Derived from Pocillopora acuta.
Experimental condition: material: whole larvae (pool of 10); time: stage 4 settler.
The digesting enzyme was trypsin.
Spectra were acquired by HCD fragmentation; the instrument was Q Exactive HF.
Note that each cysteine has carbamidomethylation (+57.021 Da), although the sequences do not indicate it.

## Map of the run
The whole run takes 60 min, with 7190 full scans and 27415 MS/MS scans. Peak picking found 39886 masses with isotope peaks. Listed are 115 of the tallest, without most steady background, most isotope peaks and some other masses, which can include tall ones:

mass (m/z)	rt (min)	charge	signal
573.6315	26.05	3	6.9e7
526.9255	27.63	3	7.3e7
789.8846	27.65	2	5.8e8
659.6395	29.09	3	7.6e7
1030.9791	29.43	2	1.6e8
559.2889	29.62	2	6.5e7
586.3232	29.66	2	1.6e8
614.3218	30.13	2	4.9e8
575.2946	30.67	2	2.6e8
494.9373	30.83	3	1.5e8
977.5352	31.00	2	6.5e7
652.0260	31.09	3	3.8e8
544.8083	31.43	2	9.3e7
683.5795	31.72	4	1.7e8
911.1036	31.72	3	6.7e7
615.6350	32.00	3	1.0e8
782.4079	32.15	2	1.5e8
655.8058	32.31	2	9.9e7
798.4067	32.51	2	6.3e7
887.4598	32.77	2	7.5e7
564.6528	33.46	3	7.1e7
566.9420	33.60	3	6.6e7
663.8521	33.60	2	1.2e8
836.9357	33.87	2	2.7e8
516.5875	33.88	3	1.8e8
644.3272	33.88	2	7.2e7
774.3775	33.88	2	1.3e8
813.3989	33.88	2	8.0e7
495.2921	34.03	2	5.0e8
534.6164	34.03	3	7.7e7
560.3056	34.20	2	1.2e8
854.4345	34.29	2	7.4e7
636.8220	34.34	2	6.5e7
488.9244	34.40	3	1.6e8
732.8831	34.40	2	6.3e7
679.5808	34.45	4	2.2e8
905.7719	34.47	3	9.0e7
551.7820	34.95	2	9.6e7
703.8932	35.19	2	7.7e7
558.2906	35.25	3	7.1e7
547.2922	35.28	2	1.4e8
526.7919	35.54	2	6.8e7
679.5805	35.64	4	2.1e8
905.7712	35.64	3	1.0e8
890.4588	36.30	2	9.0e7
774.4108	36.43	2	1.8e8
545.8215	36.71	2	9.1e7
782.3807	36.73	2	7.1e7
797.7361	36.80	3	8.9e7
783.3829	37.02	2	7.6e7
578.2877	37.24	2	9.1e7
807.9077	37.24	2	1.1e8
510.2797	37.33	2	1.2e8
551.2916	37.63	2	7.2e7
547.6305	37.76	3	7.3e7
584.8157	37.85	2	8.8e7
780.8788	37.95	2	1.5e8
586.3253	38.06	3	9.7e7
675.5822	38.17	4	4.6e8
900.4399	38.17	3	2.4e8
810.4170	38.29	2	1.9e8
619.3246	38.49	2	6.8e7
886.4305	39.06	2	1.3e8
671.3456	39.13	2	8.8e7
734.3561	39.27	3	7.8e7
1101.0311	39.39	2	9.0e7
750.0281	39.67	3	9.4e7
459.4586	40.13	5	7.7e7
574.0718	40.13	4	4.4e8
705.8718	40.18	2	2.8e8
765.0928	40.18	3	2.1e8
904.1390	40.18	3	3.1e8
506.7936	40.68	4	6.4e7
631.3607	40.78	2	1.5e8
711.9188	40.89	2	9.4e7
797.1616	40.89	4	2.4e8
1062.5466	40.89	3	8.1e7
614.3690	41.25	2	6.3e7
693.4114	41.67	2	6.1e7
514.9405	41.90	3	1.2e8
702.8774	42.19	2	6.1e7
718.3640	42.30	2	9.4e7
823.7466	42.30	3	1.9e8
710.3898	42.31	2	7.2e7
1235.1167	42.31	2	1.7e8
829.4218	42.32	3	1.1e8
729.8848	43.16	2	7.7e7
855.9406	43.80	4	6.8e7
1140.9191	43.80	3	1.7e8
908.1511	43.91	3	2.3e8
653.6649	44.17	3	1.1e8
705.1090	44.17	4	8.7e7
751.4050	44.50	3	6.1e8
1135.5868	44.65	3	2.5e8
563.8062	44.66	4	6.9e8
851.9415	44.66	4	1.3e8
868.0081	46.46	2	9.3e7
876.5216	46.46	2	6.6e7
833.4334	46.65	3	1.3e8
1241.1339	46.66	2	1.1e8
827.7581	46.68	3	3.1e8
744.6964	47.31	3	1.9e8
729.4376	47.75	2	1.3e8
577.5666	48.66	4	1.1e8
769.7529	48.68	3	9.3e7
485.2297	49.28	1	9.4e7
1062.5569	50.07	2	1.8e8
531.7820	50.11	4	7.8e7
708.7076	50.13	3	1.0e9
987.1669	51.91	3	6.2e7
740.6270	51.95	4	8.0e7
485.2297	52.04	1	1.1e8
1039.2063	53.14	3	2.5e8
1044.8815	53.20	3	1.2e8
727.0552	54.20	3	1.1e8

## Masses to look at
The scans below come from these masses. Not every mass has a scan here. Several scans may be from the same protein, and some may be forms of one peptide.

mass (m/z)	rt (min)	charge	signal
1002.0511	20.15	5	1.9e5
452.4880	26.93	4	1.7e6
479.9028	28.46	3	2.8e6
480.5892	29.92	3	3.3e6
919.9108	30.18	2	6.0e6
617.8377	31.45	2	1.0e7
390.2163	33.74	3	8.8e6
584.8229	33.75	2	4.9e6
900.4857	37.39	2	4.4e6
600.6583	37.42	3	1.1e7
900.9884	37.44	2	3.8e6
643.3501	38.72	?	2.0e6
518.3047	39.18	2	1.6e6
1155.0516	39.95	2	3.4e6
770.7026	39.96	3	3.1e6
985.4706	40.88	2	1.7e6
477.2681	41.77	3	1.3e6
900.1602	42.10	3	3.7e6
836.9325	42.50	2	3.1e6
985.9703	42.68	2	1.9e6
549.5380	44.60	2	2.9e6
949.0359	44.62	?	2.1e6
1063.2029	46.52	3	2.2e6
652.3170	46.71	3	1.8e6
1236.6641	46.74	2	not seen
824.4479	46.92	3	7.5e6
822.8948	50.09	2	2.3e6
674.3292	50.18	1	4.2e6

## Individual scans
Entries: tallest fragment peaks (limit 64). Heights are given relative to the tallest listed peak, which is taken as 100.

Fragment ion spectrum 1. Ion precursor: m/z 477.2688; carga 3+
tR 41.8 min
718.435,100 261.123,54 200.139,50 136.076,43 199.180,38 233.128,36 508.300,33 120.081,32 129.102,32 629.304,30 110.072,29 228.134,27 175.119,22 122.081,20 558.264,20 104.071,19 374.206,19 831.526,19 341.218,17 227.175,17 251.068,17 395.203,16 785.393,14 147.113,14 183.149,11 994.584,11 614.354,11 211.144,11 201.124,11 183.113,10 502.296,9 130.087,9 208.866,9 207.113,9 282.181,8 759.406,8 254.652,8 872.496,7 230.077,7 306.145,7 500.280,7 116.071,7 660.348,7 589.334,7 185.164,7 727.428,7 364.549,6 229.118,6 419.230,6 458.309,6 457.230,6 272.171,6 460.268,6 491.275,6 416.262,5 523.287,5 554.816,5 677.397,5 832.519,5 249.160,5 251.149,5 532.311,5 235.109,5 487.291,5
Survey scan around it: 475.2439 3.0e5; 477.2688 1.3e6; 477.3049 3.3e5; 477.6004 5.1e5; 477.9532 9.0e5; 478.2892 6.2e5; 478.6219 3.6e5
Peaks accounted for:
mz,ion
175.119,y1 +R
395.203,y3 +GY
558.264,y4 +Y
629.304,y5 +A
785.393,y7 +GV
235.109,b2 +YA
306.145,b3 +A
419.230,b4 +L
532.311,b5 +L
207.113,a2
136.076,immonium Y
Best match: YAALLIGVAYGYR, fairly high, 90%
Probable co-eluting peptide: NLLPYLPIPHVR [z=3] - b2 228.134, b3 341.218, y4 508.300, y6 718.435, y8 994.584

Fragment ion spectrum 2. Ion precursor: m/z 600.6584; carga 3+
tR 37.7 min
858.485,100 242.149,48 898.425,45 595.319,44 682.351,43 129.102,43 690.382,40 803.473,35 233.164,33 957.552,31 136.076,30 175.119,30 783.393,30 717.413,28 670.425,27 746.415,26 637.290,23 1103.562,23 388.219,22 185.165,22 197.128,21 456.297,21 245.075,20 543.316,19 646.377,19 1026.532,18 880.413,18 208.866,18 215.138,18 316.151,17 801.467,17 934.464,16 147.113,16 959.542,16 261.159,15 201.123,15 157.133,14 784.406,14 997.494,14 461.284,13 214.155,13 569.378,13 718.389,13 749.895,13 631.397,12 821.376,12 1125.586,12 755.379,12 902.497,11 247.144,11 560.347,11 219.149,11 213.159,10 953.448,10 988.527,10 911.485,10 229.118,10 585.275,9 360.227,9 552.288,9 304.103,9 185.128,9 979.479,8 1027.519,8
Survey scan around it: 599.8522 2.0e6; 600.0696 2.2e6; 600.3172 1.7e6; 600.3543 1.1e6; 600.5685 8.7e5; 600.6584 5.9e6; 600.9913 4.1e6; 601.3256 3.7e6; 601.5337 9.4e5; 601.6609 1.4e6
Peaks accounted for:
mz,ion
175.119,y1 +R
595.319,y5
682.351,y6 +S
783.393,y7 +T
898.425,y8 +D
997.494,y9 +V
543.316,b5
690.382,b6 +F
803.473,b7 +L
880.413,y8-H2O
979.479,y9-H2O
784.406,y14-NH3++
316.151,int SDI
360.227,int IVF
136.076,immonium Y
Best match: KSDIVFLVDTSGSLYR, high, 99%

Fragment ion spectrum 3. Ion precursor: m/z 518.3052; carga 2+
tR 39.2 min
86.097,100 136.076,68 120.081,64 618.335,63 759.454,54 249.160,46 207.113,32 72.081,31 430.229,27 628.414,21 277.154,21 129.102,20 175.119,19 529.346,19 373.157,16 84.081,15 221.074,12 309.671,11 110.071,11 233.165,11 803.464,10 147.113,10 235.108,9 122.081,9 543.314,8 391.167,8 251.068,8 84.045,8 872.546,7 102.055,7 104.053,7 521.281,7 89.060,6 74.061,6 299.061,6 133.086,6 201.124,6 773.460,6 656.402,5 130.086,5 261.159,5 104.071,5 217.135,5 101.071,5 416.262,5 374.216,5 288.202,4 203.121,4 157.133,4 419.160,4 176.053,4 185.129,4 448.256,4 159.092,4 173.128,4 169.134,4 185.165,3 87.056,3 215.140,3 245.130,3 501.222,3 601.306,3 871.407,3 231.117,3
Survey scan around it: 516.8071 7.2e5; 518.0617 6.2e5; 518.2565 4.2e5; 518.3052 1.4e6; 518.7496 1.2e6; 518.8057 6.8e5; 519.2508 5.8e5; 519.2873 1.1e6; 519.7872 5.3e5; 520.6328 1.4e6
Peaks accounted for:
mz,ion
175.119,y1 +R
288.202,y2 +L
416.262,y3 +Q
529.346,y4 +L
628.414,y5 +V
759.454,y6 +M
872.546,y7 +L
277.154,b2 +YL
249.160,a2
203.121,int MV-CO
217.135,int LM-CO
231.117,int MV
245.130,int LM
72.081,immonium V
84.045,immonium Q-NH3
86.097,immonium L/I
101.071,immonium Q
104.053,immonium M
136.076,immonium Y
Best match: YLMVLQLR, high, 99%

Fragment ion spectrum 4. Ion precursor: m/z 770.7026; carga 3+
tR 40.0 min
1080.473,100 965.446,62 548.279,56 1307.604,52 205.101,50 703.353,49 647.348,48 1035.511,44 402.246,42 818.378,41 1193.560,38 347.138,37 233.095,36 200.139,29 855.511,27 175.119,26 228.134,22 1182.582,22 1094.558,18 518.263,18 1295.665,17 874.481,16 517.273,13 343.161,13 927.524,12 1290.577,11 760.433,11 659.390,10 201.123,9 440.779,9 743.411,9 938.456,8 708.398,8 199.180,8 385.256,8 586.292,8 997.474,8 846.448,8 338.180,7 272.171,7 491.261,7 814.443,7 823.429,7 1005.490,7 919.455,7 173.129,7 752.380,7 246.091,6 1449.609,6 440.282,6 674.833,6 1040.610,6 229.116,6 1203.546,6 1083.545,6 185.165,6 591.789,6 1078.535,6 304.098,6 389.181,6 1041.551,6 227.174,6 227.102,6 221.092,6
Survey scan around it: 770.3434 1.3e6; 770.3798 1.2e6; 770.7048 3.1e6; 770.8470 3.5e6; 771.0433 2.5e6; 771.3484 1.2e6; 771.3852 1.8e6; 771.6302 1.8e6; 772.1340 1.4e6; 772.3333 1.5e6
Peaks accounted for:
mz,ion
175.119,y1 +R
491.261,y4 +SQT
548.279,y5 +G
647.348,y6 +V
760.433,y7 +L
874.481,y8 +N
1094.558,y10 +GY
221.092,b2 +YG
743.411,y7-NH3
389.181,b4-H2O
Best match: YGSVISFSCDVGYNLVGSQTR picked at isotope +1, fairly high, 90%

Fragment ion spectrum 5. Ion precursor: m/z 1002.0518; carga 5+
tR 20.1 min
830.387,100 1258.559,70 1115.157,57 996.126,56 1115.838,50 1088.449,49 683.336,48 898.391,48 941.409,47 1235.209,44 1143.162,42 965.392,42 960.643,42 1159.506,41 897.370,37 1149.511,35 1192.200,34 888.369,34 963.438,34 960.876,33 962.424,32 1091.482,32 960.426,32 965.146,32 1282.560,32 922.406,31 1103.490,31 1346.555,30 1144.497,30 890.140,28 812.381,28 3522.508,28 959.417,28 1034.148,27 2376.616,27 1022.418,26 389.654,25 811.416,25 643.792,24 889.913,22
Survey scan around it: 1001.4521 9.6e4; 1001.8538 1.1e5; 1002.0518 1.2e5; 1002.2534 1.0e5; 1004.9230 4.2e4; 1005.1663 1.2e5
Peaks accounted for: none
Best match: none found

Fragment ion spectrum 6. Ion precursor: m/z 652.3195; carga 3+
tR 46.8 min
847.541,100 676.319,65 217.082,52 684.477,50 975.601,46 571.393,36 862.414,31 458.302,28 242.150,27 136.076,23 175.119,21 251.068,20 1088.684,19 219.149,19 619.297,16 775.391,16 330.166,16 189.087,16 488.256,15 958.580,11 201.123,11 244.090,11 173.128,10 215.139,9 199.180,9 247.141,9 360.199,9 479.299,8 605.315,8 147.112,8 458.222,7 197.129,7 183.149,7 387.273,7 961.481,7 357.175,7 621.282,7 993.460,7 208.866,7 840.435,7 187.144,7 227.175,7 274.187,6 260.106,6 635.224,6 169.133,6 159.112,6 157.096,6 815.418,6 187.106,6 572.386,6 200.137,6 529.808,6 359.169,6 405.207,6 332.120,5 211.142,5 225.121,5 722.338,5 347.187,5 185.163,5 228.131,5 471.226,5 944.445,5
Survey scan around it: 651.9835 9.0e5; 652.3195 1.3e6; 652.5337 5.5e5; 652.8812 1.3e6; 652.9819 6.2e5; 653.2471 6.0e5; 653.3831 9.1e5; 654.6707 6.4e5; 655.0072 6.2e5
Peaks accounted for:
mz,ion
175.119,y1 +R
360.199,y3 +AN
488.256,y4 +Q
619.297,y5 +M
676.319,y6 +G
775.391,y7 +V
862.414,y8 +S
993.460,y9 +M
247.141,b2 +FV
605.315,b5 +MNL
961.481,b8 +LNE
471.226,y4-NH3
815.418,b7-NH3
944.445,b8-NH3
219.149,a2
357.175,int LNE
Best match: FVMNLLNEMSVGMQANR picked at isotope +1, high, 99%

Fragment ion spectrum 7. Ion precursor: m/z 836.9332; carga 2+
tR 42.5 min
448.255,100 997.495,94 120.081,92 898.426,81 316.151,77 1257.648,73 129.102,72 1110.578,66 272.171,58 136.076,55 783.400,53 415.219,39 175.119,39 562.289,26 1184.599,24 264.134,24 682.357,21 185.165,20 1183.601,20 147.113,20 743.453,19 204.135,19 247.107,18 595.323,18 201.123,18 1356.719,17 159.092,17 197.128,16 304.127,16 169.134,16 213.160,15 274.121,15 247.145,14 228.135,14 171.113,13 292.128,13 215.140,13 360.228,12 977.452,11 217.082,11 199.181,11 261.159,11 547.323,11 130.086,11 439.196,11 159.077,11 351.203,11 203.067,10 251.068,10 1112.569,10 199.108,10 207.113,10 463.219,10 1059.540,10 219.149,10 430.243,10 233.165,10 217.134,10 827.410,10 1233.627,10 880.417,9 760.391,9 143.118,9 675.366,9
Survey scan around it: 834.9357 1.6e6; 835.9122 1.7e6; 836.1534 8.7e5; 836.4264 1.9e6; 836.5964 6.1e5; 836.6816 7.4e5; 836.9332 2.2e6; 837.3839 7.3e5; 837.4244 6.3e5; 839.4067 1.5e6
Peaks accounted for:
mz,ion
175.119,y1 +R
595.323,y5
682.357,y6 +S
783.400,y7 +T
898.426,y8 +D
997.495,y9 +V
1110.578,y10 +L
1257.648,y11 +F
1356.719,y12 +V
203.067,b2 +SD
316.151,b3 +I
415.219,b4 +V
562.289,b5 +F
675.366,b6 +L
880.417,y8-H2O
1059.540,b10-H2O
185.165,int IV-CO
201.123,int SL
213.160,int IV
217.082,int DT
219.149,int VF-CO
233.165,int FL-CO
247.145,int VF
261.159,int FL
360.228,int IVF
120.081,immonium F
136.076,immonium Y
Best match: SDIVFLVDTSGSLYR picked at isotope +1, high, 99%

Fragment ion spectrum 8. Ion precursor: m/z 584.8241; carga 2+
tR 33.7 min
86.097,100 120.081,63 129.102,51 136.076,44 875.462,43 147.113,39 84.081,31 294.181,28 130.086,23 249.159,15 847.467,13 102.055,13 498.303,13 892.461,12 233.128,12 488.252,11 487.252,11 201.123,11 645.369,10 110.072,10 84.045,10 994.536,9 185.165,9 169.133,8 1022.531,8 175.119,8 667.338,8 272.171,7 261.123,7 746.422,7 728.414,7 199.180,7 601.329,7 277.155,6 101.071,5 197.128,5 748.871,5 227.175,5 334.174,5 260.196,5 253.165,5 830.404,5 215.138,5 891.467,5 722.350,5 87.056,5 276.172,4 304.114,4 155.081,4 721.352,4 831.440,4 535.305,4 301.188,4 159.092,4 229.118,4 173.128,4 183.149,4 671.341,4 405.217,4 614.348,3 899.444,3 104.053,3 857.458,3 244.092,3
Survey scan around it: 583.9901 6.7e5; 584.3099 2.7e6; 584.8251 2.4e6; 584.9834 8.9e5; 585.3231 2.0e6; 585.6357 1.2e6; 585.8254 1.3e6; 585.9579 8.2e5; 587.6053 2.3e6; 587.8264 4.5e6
Peaks accounted for:
mz,ion
147.113,y1 +K
294.181,y2 +F
671.341,y5 +FTE
899.444,y7 +LD
498.303,b4
645.369,b5 +F
746.422,b6 +T
875.462,b7 +E
1022.531,b8 +F
129.102,y1-H2O
130.086,y1-NH3
276.172,y2-H2O
277.155,y2-NH3
405.217,y3-H2O
253.165,b2-NH3
728.414,b6-H2O
857.458,b7-H2O
847.467,a7
994.536,a8
201.123,int LD-CO
229.118,int LD
84.045,immonium E-H2O
84.081,immonium K-NH3
86.097,immonium L/I
102.055,immonium E
120.081,immonium F
Best match: IRLDFTEFK, high, 99%

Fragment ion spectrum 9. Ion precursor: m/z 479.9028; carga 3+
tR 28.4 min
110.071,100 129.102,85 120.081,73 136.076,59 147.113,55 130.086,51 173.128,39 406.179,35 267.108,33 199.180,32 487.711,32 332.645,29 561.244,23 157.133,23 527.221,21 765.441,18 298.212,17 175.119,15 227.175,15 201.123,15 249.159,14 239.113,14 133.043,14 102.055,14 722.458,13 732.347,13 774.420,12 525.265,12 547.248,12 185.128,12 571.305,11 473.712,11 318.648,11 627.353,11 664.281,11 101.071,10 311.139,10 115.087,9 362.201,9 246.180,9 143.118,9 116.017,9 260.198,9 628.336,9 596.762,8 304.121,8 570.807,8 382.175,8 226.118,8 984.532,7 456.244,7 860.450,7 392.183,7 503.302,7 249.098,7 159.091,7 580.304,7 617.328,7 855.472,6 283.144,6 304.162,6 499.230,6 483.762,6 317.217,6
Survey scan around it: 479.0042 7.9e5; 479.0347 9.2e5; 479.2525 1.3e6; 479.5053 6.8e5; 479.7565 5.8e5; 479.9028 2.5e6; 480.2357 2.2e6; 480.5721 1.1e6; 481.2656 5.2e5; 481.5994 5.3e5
Peaks accounted for:
mz,ion
147.113,y1 +K
246.180,y2 +V
317.217,y3 +A
627.353,y5 +YF
774.420,y6 +F
456.244,y7++ +H
267.108,b2 +HE
527.221,b4 +PY
664.281,b5 +H
332.645,b5++
406.179,b6++ +F
487.711,b7++ +Y
561.244,b8++ +F
596.762,b9++ +A
129.102,y1-H2O
130.086,y1-NH3
249.098,b2-H2O
239.113,a2
499.230,a4
283.144,int FY-CO
311.139,int FY
382.175,int YFA
102.055,immonium E
110.071,immonium H
120.081,immonium F
136.076,immonium Y
Best match: HEPYHFYFAVK, high, 99%

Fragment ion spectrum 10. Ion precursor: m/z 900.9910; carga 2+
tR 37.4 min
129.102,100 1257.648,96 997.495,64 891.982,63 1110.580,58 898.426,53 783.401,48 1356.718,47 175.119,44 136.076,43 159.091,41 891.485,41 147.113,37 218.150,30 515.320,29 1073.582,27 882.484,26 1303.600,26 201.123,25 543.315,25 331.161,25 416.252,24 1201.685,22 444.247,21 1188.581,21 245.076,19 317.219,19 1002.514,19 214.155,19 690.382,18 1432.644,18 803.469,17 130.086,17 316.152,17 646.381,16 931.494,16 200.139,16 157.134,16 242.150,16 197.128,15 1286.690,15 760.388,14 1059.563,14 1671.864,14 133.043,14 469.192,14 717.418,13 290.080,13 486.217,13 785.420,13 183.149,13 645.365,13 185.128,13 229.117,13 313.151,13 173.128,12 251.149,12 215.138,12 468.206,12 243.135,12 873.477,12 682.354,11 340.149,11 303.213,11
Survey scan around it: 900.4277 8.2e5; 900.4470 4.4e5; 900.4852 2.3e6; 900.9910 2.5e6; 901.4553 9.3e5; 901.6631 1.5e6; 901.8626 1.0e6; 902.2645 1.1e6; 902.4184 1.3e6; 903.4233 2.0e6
Peaks accounted for:
mz,ion
175.119,y1 +R
682.354,y6
783.401,y7 +T
898.426,y8 +D
997.495,y9 +V
1110.580,y10 +L
1257.648,y11 +F
1356.718,y12 +V
1671.864,y15 +SDI
331.161,b3 +KSD
444.247,b4 +I
543.315,b5 +V
690.382,b6 +F
803.469,b7 +L
313.151,b3-H2O
416.252,a4
515.320,a5
891.485,precursor-H2O++
173.128,int SL-CO
201.123,int SL
229.117,int DI
316.152,int SDI
136.076,immonium Y
891.982,precursor-H2O++ iso1
Best match: KSDIVFLVDTSGSLYR picked at isotope +1, fairly high, 90%

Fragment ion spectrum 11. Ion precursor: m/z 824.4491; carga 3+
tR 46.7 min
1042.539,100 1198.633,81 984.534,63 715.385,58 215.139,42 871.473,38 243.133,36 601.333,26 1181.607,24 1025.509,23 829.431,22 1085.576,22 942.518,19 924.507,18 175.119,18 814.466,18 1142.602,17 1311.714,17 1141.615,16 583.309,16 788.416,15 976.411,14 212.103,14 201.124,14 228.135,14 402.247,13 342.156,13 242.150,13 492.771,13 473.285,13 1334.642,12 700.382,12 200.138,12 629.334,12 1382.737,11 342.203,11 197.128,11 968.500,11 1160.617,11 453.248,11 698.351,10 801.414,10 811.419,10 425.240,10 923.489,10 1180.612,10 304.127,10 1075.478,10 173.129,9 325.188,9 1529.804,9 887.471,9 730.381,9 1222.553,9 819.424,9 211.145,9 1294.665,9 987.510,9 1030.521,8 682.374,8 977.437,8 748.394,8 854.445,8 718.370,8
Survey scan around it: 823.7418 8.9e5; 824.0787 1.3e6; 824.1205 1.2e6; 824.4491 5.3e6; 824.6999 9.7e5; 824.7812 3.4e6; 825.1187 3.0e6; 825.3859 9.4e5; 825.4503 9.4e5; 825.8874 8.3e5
Peaks accounted for:
mz,ion
175.119,y1 +R
402.247,y3 +NL
473.285,y4 +A
601.333,y5 +Q
715.385,y6 +N
814.466,y7 +V
871.473,y8 +G
1042.539,y10 +GN
1141.615,y11 +V
1198.633,y12 +G
1311.714,y13 +I
1382.737,y14 +A
1529.804,y15 +F
243.133,b2 +EL
342.203,b3 +V
700.382,b7
829.431,b8 +E
942.518,b9 +I
1160.617,b11 +FA
698.351,y6-NH3
854.445,y8-NH3
968.500,y9-NH3
1025.509,y10-NH3
1181.607,y12-NH3
1294.665,y13-NH3
425.240,b4-H2O
583.309,b6-H2O
682.374,b7-H2O
811.419,b8-H2O
924.507,b9-H2O
1142.602,b11-H2O
215.139,a2
173.129,int VT-CO
200.138,int NL-CO
201.124,int VT
228.135,int NL
242.150,int AIG
Best match: ELVTGTVEIFAIGVGNGVNQANLR, high, 99%

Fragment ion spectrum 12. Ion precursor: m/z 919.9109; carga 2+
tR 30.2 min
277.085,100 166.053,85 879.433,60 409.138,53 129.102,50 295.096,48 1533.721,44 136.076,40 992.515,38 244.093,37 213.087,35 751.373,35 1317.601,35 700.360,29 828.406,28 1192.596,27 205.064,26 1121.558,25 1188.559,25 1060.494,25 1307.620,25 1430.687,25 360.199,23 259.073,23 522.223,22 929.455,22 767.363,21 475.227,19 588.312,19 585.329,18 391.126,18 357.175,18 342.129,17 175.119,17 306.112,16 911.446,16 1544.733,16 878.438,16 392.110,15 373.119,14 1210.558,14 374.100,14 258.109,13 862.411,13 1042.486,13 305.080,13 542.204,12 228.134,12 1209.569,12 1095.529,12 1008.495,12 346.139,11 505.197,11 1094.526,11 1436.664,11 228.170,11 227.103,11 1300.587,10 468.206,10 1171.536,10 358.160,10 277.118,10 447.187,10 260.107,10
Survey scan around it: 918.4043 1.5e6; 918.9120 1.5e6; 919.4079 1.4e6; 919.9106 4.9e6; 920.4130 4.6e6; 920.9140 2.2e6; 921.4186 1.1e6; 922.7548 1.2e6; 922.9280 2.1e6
Peaks accounted for:
mz,ion
175.119,y1 +R
360.199,y3 +NA
475.227,y4 +D
588.312,y5 +L
751.373,y6 +Y
879.433,y7 +Q
992.515,y8 +L
1121.558,y9 +E
1192.596,y10 +A
1307.620,y11 +D
1436.664,y12 +E
1533.721,y13 +P
767.363,y13++
205.064,b2 +GM[Oxidation]
306.112,b3 +T
862.411,y7-NH3
468.206,b5-CH4SO
342.129,int PED
136.076,immonium Y
Best match: GM[Oxidation]TPEDAELQYLDNAR, high, 99%

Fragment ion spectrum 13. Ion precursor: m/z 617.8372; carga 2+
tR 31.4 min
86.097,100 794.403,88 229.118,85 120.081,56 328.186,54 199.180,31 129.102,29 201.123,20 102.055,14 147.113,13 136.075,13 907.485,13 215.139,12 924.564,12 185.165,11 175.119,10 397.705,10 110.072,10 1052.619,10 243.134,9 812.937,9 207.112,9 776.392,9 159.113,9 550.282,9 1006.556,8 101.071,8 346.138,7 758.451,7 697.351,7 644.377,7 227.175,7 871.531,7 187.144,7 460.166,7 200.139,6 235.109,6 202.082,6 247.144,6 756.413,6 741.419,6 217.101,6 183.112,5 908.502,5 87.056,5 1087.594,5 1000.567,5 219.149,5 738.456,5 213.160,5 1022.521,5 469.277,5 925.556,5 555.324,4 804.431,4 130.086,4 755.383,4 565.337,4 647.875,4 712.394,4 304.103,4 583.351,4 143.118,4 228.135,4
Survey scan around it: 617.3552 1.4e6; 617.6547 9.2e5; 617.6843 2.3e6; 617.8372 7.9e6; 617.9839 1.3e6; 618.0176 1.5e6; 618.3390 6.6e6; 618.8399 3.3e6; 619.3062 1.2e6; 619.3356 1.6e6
Peaks accounted for:
mz,ion
147.113,y1 +K
550.282,y6
697.351,y7 +F
794.403,y8 +P
397.705,y8++
907.485,y9 +I
1006.556,y10 +V
229.118,b2 +VE
328.186,b3 +V
129.102,y1-H2O
130.086,y1-NH3
776.392,y8-H2O
201.123,a2
185.165,int VI-CO
213.160,int VI
86.097,immonium L/I
102.055,immonium E
120.081,immonium F
Best match: VEVIPFGTSASK, high, 99%
Probable co-eluting peptide: LINSEEIQSVIRPAGPK [z=3] - b2 227.175, y5 469.277, y7 738.456, y9 924.564, y10 1052.619

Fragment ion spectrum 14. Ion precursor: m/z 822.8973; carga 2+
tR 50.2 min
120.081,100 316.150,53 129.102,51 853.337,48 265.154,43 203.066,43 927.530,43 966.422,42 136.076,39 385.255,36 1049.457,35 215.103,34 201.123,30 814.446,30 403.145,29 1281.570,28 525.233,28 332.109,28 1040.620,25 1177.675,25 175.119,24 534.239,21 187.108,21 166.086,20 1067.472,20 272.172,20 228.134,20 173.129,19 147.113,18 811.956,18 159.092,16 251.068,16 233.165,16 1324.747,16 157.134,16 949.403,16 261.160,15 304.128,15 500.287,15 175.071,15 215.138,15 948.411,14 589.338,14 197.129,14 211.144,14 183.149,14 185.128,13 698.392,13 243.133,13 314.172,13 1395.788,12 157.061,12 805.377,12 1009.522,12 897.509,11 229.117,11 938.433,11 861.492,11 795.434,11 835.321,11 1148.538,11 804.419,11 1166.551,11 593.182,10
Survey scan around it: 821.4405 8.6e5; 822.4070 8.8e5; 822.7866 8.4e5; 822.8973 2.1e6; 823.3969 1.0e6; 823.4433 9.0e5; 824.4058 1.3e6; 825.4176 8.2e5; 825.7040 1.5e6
Peaks accounted for:
mz,ion
166.086,y1 +F
265.154,y2 +V
261.160,b2 +IF
853.337,b7
966.422,b8 +I
1067.472,b9 +T
1166.551,b10 +V
1281.570,b11 +D
835.321,b7-H2O
948.411,b8-H2O
949.403,b8-NH3
1049.457,b9-H2O
1148.538,b10-H2O
233.165,a2
938.433,a8
314.172,int VDV
316.150,int TVD
120.081,immonium F
Best match: IFDTM[Oxidation]NDITVDVVF, high, 99%

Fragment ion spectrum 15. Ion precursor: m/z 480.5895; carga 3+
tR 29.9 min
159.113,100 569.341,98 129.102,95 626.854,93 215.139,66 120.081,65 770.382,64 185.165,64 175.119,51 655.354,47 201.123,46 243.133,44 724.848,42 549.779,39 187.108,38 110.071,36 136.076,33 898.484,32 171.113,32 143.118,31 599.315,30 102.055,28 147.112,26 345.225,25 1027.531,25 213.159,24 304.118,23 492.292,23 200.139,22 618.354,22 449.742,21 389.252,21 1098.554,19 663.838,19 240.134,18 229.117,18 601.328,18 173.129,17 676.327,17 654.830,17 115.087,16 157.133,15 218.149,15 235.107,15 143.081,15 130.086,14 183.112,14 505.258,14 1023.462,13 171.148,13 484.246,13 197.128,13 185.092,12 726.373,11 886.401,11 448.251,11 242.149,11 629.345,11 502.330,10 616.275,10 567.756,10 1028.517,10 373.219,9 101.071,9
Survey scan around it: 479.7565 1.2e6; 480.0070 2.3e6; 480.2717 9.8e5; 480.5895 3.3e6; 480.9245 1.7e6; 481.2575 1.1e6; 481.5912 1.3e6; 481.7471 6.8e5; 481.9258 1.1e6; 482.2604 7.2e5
Peaks accounted for:
mz,ion
175.119,y1 +R
345.225,y3 +GL
492.292,y4 +F
655.354,y5 +Y
770.382,y6 +D
898.484,y7 +K
449.742,y7++
1027.531,y8 +E
1098.554,y9 +A
549.779,y9++
599.315,y10++ +V
663.838,y11++ +E
243.133,b2 +IE
505.258,y8-H2O++
654.830,y11-H2O++
215.139,a2
102.055,immonium E
120.081,immonium F
136.076,immonium Y
Best match: IEVAEKDYFGLR, high, 99%

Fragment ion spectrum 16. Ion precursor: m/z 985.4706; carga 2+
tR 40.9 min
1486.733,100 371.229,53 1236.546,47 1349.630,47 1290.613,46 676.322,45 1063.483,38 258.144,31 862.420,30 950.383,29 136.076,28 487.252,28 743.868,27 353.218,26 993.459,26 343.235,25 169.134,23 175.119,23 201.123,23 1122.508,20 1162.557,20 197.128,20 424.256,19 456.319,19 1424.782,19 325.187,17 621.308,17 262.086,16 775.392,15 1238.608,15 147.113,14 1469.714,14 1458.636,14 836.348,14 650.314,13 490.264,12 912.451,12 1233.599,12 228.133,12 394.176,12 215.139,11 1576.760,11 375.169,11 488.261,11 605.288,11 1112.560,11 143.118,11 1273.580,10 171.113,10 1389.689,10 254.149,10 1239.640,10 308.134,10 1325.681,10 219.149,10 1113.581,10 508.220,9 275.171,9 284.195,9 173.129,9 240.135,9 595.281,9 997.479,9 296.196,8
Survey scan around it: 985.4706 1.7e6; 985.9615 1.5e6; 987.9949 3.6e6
Peaks accounted for:
mz,ion
175.119,y1 +R
488.261,y4 +QAN
676.322,y6 +GM
775.392,y7 +V
862.420,y8 +S
993.459,y9 +M
1122.508,y10 +E
1236.546,y11 +N
1349.630,y12 +L
1576.760,y14 +NL
394.176,b3 +FVM[Oxidation]
508.220,b4 +N
621.308,b5 +L
219.149,a2
375.169,int M[Oxidation]NL
Best match: FVM[Oxidation]NLLNEMSVGMQANR, high, 99%
Probable co-eluting peptide: ISLGLPVGAVINCADNTGAK [z=2] - y1 147.113, b2 201.123, y3 275.171, b4 371.229, y5 490.264, y6 605.288, y10 1063.483, y11 1162.557, y12 1233.599, y13 1290.613, y14 1389.689, y15 1486.733

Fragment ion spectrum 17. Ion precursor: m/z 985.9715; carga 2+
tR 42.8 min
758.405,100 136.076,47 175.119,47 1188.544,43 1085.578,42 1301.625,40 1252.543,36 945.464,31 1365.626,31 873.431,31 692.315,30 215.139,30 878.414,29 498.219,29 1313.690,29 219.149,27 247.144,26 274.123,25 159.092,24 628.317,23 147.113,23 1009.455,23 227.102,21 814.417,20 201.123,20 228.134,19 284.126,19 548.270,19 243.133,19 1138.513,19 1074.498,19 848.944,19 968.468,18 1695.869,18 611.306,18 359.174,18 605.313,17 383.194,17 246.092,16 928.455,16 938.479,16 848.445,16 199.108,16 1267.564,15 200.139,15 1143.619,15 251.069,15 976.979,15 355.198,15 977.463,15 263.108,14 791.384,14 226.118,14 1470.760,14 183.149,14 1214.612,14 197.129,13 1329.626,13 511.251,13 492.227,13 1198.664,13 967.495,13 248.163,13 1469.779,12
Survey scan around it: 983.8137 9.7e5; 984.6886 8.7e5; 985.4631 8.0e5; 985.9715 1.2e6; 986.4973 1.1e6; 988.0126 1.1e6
Peaks accounted for:
mz,ion
175.119,y1 +R
692.315,y6
791.384,y7 +V
878.414,y8 +S
1009.455,y9 +M
1252.543,y11 +NE
1365.626,y12 +L
247.144,b2 +FV
492.227,b4 +MN
605.313,b5 +L
628.317,y6-CH4SO
814.417,y8-CH4SO
945.464,y9-CH4SO
1074.498,y10-CH4SO
1188.544,y11-CH4SO
1301.625,y12-CH4SO
219.149,a2
359.174,int MNL
Best match: FVMNLLNEMSVGM[Oxidation]QANR picked at isotope +1, high, 99%

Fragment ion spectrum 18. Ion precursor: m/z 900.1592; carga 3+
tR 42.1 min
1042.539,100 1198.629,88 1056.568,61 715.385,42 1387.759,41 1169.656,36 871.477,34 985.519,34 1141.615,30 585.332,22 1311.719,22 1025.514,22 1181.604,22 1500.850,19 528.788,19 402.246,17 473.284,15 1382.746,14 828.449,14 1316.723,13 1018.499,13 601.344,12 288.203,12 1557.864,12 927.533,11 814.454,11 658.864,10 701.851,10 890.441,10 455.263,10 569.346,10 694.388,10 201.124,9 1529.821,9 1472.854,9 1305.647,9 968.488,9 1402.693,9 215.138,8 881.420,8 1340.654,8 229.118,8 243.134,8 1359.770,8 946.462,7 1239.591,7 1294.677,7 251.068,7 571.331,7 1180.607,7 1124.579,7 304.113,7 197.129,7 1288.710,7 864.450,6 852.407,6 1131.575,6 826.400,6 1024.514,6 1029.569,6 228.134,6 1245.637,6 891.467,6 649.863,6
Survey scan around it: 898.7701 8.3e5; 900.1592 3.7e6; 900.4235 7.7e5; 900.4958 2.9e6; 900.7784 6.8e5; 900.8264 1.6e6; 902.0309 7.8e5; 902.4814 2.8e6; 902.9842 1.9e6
Against scan 11, this peptide measures about 227.13 Da heavier. Recurring here: scan 11's y7, y8, y10, y11, y12, y13, y14 and y15. Moved by the same mass: that scan's b3 to 569.346 (b5 here), b7 to 927.533 (b9 here), b8 to 1056.568 (b10 here), b9 to 1169.656 (b11 here), b11 to 1387.759 (b13 here).
Peaks accounted for:
mz,ion
288.203,y2 +LR
402.246,y3 +N
473.284,y4 +A
601.344,y5 +Q
715.385,y6 +N
814.454,y7 +V
871.477,y8 +G
985.519,y9 +N
1042.539,y10 +G
1141.615,y11 +V
1198.629,y12 +G
1311.719,y13 +I
1382.746,y14 +A
1529.821,y15 +F
569.346,b5
927.533,b9
1056.568,b10 +E
528.788,b10++
1169.656,b11 +I
585.332,b11++
1316.723,b12 +F
658.864,b12++
1387.759,b13 +A
694.388,b13++
1500.850,b14 +I
1557.864,b15 +G
968.488,y9-NH3
1025.514,y10-NH3
1124.579,y11-NH3
1181.604,y12-NH3
1294.677,y13-NH3
455.263,b9-H2O++
649.863,b12-H2O++
1359.770,a13
1472.854,a14
201.124,int VT
215.138,int EL-CO
228.134,int NL
229.118,int VE
243.134,int EL
Best match: ARELVTGTVEIFAIGVGNGVNQANLR, high, 99%

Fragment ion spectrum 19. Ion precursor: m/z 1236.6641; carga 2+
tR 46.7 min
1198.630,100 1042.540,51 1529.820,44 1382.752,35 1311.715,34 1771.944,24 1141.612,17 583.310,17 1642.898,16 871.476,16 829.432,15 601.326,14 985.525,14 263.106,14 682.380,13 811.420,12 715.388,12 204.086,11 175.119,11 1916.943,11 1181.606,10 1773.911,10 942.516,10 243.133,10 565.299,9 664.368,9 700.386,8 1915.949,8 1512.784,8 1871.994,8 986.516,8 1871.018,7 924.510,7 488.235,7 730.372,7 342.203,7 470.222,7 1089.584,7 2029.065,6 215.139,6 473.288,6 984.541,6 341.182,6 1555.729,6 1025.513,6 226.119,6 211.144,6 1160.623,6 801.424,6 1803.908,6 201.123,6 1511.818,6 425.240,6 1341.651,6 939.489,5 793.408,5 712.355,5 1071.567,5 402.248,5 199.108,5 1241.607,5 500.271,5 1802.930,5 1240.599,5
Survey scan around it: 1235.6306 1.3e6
Peaks accounted for:
mz,ion
175.119,y1 +R
402.248,y3 +NL
473.288,y4 +A
715.388,y6 +NQ
871.476,y8 +GV
985.525,y9 +N
1042.540,y10 +G
1141.612,y11 +V
1198.630,y12 +G
1311.715,y13 +I
1382.752,y14 +A
1529.820,y15 +F
1642.898,y16 +I
1771.944,y17 +E
2029.065,y20 +GTV
243.133,b2 +EL
342.203,b3 +V
500.271,b5 +TG
601.326,b6 +T
700.386,b7 +V
829.432,b8 +E
942.516,b9 +I
1089.584,b10 +F
1160.623,b11 +A
1871.018,b19
1025.513,y10-NH3
1181.606,y12-NH3
1512.784,y15-NH3
425.240,b4-H2O
583.310,b6-H2O
682.380,b7-H2O
811.420,b8-H2O
924.510,b9-H2O
1071.567,b10-H2O
215.139,a2
201.123,int VT
Best match: ELVTGTVEIFAIGVGNGVNQANLR picked at isotope +1, high, 99%

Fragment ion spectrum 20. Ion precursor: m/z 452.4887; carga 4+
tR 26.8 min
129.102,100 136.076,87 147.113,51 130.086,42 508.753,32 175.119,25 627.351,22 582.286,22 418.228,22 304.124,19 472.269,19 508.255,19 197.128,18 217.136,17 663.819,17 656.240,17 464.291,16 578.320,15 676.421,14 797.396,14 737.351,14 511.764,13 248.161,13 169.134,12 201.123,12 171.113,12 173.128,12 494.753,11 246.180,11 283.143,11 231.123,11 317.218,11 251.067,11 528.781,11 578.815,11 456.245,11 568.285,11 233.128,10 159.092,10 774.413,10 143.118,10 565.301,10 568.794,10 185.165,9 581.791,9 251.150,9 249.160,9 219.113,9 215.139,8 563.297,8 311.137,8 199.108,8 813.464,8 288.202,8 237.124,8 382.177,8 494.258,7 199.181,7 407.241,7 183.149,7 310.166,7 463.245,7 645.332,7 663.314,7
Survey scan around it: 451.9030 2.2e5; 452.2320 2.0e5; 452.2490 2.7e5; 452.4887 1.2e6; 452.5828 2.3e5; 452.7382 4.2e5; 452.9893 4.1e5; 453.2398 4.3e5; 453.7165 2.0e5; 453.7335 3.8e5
Compared with scan 9, this peptide measures about 369.24 Da heavier. Shared peaks include scan 9's y1, y2, y3, y5, y6 and y7++.
Peaks accounted for:
mz,ion
147.113,y1 +K
246.180,y2 +V
317.218,y3 +A
464.291,y4 +F
627.351,y5 +Y
774.413,y6 +F
456.245,y7++ +H
129.102,y1-H2O
130.086,y1-NH3
310.166,b5-NH3++
508.255,b8-H2O++
508.753,b8-NH3++
581.791,b9-H2O++
582.286,b9-NH3++
663.314,b10-H2O++
663.819,b10-NH3++
737.351,b11-NH3++
382.177,int YFA
136.076,immonium Y
Best match: QLKHEPYHFYFAVK, high, 99%

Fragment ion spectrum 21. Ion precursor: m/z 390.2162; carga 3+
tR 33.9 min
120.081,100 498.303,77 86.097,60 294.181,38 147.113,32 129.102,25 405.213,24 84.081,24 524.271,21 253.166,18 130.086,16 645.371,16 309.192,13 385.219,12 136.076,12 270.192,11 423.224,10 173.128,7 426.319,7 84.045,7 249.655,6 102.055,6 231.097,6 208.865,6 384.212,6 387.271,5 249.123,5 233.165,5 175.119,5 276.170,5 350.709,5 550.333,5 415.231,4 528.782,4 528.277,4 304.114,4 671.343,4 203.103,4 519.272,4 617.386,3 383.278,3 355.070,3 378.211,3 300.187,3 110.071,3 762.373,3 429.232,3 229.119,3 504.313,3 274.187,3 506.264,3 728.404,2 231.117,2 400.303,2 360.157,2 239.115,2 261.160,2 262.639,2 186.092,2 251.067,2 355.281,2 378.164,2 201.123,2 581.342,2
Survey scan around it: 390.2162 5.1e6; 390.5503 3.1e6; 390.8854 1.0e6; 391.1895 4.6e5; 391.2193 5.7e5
The same neutral mass as scan 8, at another charge and at about the same time. Shared peaks include scan 8's b4, b5, y1, y2 and y5.
Peaks accounted for:
mz,ion
147.113,y1 +K
294.181,y2 +F
423.224,y3 +E
524.271,y4 +T
262.639,y4++
671.343,y5 +F
528.277,y8++ +RLD
270.192,b2 +IR
383.278,b3 +L
498.303,b4 +D
249.655,b4++
645.371,b5 +F
129.102,y1-H2O
130.086,y1-NH3
276.170,y2-H2O
405.213,y3-H2O
506.264,y4-H2O
519.272,y8-H2O++
253.166,b2-NH3
728.404,b6-H2O
429.232,b7-H2O++
355.281,a3
384.212,precursor-H2O+++
201.123,int LD-CO
203.103,int TE-CO
229.119,int LD
231.097,int TE
249.123,int FT
360.157,int FTE-H2O
378.164,int FTE
385.219,int RLD
84.045,immonium E-H2O
84.081,immonium K-NH3
86.097,immonium L/I
102.055,immonium E
120.081,immonium F
528.782,y8++ iso1
Best match: IRLDFTEFK, high, 99%

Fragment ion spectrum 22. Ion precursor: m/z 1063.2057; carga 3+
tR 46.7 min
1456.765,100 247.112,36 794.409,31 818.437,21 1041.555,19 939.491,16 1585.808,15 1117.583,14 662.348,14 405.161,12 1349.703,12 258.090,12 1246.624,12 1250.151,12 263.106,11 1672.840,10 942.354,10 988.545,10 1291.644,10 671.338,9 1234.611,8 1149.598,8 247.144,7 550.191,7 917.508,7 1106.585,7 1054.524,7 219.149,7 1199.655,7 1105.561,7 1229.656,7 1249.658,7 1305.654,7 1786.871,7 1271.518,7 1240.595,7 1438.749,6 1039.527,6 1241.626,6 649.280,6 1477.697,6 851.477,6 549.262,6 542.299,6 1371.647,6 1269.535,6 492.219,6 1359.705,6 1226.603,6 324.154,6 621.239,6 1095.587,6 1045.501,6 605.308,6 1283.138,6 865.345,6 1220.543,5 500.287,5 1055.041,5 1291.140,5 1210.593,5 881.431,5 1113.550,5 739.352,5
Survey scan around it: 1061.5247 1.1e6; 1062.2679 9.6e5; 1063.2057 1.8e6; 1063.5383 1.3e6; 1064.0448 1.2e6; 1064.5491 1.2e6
Peaks accounted for:
mz,ion
794.409,y8
1039.527,y20++
1234.611,y23++ +NEM[Oxidation]
1291.140,y24++ +L
247.144,b2 +FV
492.219,b4 +MN
605.308,b5 +L
988.545,y10-H2O
1117.583,y11-H2O
219.149,a2
1291.644,y24++ iso1
Best match: FVMNLLNEM[Oxidation]SVGMQANRVEVIPFGTSASK picked at isotope +2, low, 40%; FVMNLLNEMSVGM[Oxidation]QANRVEVIPFGTSASK picked at isotope +2, very low, 15%; another sequence or form, low, 45%
Localization is not certain.

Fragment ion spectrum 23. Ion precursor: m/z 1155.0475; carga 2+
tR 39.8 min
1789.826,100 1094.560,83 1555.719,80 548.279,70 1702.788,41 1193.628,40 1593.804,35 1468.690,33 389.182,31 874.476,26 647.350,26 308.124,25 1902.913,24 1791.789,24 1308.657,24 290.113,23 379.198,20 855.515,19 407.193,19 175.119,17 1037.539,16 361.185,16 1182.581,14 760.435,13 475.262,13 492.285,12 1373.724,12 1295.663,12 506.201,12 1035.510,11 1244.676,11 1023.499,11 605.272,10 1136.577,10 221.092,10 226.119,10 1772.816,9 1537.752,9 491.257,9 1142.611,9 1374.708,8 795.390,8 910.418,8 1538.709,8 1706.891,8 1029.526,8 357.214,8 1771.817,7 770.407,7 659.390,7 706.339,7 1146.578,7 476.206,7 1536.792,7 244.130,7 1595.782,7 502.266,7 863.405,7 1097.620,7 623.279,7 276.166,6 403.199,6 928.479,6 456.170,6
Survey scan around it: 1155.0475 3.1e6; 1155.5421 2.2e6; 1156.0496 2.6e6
Peaks accounted for:
mz,ion
175.119,y1 +R
276.166,y2 +T
491.257,y4 +SQ
548.279,y5 +G
647.350,y6 +V
760.435,y7 +L
874.476,y8 +N
1037.539,y9 +Y
1094.560,y10 +G
1193.628,y11 +V
1308.657,y12 +D
1468.690,y13 +C
1555.719,y14 +S
1702.788,y15 +F
1789.826,y16 +S
1902.913,y17 +I
221.092,b2 +YG
308.124,b3 +S
407.193,b4 +V
1771.817,y16-H2O
290.113,b3-H2O
389.182,b4-H2O
502.266,b5-H2O
379.198,a4
226.119,int GSV-H2O
244.130,int GSV
357.214,int GSVI
1772.816,y16-H2O iso1
Best match: YGSVISFSCDVGYNLVGSQTR, high, 99%

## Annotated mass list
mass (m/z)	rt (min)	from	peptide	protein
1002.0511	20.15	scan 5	unassigned	-
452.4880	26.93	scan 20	QLKHEPYHFYFAVK	FERM domain-containing protein (A0A3M6TCR8)
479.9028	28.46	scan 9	HEPYHFYFAVK	FERM domain-containing protein (A0A3M6TCR8)
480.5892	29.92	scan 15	IEVAEKDYFGLR	FERM domain-containing protein (A0A3M6TCR8)
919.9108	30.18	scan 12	GM[Oxidation]TPEDAELQYLDNAR	FERM domain-containing protein (A0A3M6TCR8)
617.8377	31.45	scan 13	VEVIPFGTSASK	Sushi, von Willebrand factor type A, EGF and pentraxin domain-containing protein 1 (A0A3M6T8D1)
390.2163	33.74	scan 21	IRLDFTEFK	a variant or close relative of Sushi, von Willebrand factor type A, EGF and pentraxin domain-containing protein 1 (A0A3M6T8D1)
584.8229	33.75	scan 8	IRLDFTEFK	a variant or close relative of Sushi, von Willebrand factor type A, EGF and pentraxin domain-containing protein 1 (A0A3M6T8D1)
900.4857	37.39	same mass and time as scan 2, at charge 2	KSDIVFLVDTSGSLYR	Sushi, von Willebrand factor type A, EGF and pentraxin domain-containing protein 1 (A0A3M6T8D1)
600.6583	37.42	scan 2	KSDIVFLVDTSGSLYR	Sushi, von Willebrand factor type A, EGF and pentraxin domain-containing protein 1 (A0A3M6T8D1)
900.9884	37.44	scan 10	KSDIVFLVDTSGSLYR picked at isotope +1	Sushi, von Willebrand factor type A, EGF and pentraxin domain-containing protein 1 (A0A3M6T8D1)
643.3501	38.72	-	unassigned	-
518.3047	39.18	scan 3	YLMVLQLR	FERM domain-containing protein (A0A3M6TCR8)
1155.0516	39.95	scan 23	YGSVISFSCDVGYNLVGSQTR	a variant or close relative of Sushi, von Willebrand factor type A, EGF and pentraxin domain-containing protein 1 (A0A3M6T8D1)
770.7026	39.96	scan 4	YGSVISFSCDVGYNLVGSQTR picked at isotope +1	a variant or close relative of Sushi, von Willebrand factor type A, EGF and pentraxin domain-containing protein 1 (A0A3M6T8D1)
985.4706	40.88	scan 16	FVM[Oxidation]NLLNEMSVGMQANR	Sushi, von Willebrand factor type A, EGF and pentraxin domain-containing protein 1 (A0A3M6T8D1)
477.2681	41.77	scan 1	YAALLIGVAYGYR	ATP synthase F(0) complex subunit e, mitochondrial (A0AAU9XVK2)
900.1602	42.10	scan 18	ARELVTGTVEIFAIGVGNGVNQANLR	Sushi, von Willebrand factor type A, EGF and pentraxin domain-containing protein 1 (A0A3M6T8D1)
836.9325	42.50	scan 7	SDIVFLVDTSGSLYR picked at isotope +1	Sushi, von Willebrand factor type A, EGF and pentraxin domain-containing protein 1 (A0A3M6T8D1)
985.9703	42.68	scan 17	FVMNLLNEMSVGM[Oxidation]QANR picked at isotope +1	Sushi, von Willebrand factor type A, EGF and pentraxin domain-containing protein 1 (A0A3M6T8D1)
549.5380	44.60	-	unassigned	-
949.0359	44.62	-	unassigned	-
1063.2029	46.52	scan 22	FVMNLLNEM[Oxidation]SVGMQANRVEVIPFGTSASK picked at isotope +2 (only a guess)	Sushi, von Willebrand factor type A, EGF and pentraxin domain-containing protein 1 (A0A3M6T8D1), if the peptide is right
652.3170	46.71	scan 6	FVMNLLNEMSVGMQANR picked at isotope +1	Sushi, von Willebrand factor type A, EGF and pentraxin domain-containing protein 1 (A0A3M6T8D1)
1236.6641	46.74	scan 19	ELVTGTVEIFAIGVGNGVNQANLR picked at isotope +1	Sushi, von Willebrand factor type A, EGF and pentraxin domain-containing protein 1 (A0A3M6T8D1)
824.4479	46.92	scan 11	ELVTGTVEIFAIGVGNGVNQANLR	Sushi, von Willebrand factor type A, EGF and pentraxin domain-containing protein 1 (A0A3M6T8D1)
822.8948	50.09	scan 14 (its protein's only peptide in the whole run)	IFDTM[Oxidation]NDITVDVVF	Alpha-glucosidase (A0AAU9X268) (rests on one peptide)
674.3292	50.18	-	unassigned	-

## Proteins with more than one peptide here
- Scans 2, 4, 6, 7, 8, 10, 11, 13, 16, 17, 18, 19, 21 and 23: 8 peptides of Sushi, von Willebrand factor type A, EGF and pentraxin domain-containing protein 1 (pdam_00004327, A0A3M6T8D1, Pocillopora damicornis) or of its close relatives. Scan 22 may belong here too.
- Scans 3, 9, 12, 15 and 20: 5 peptides of FERM domain-containing protein (pdam_00017598, A0A3M6TCR8, Pocillopora damicornis). These scans cover residues 97-108, 129-142, 158-165 and 233-248 of its 483 residues.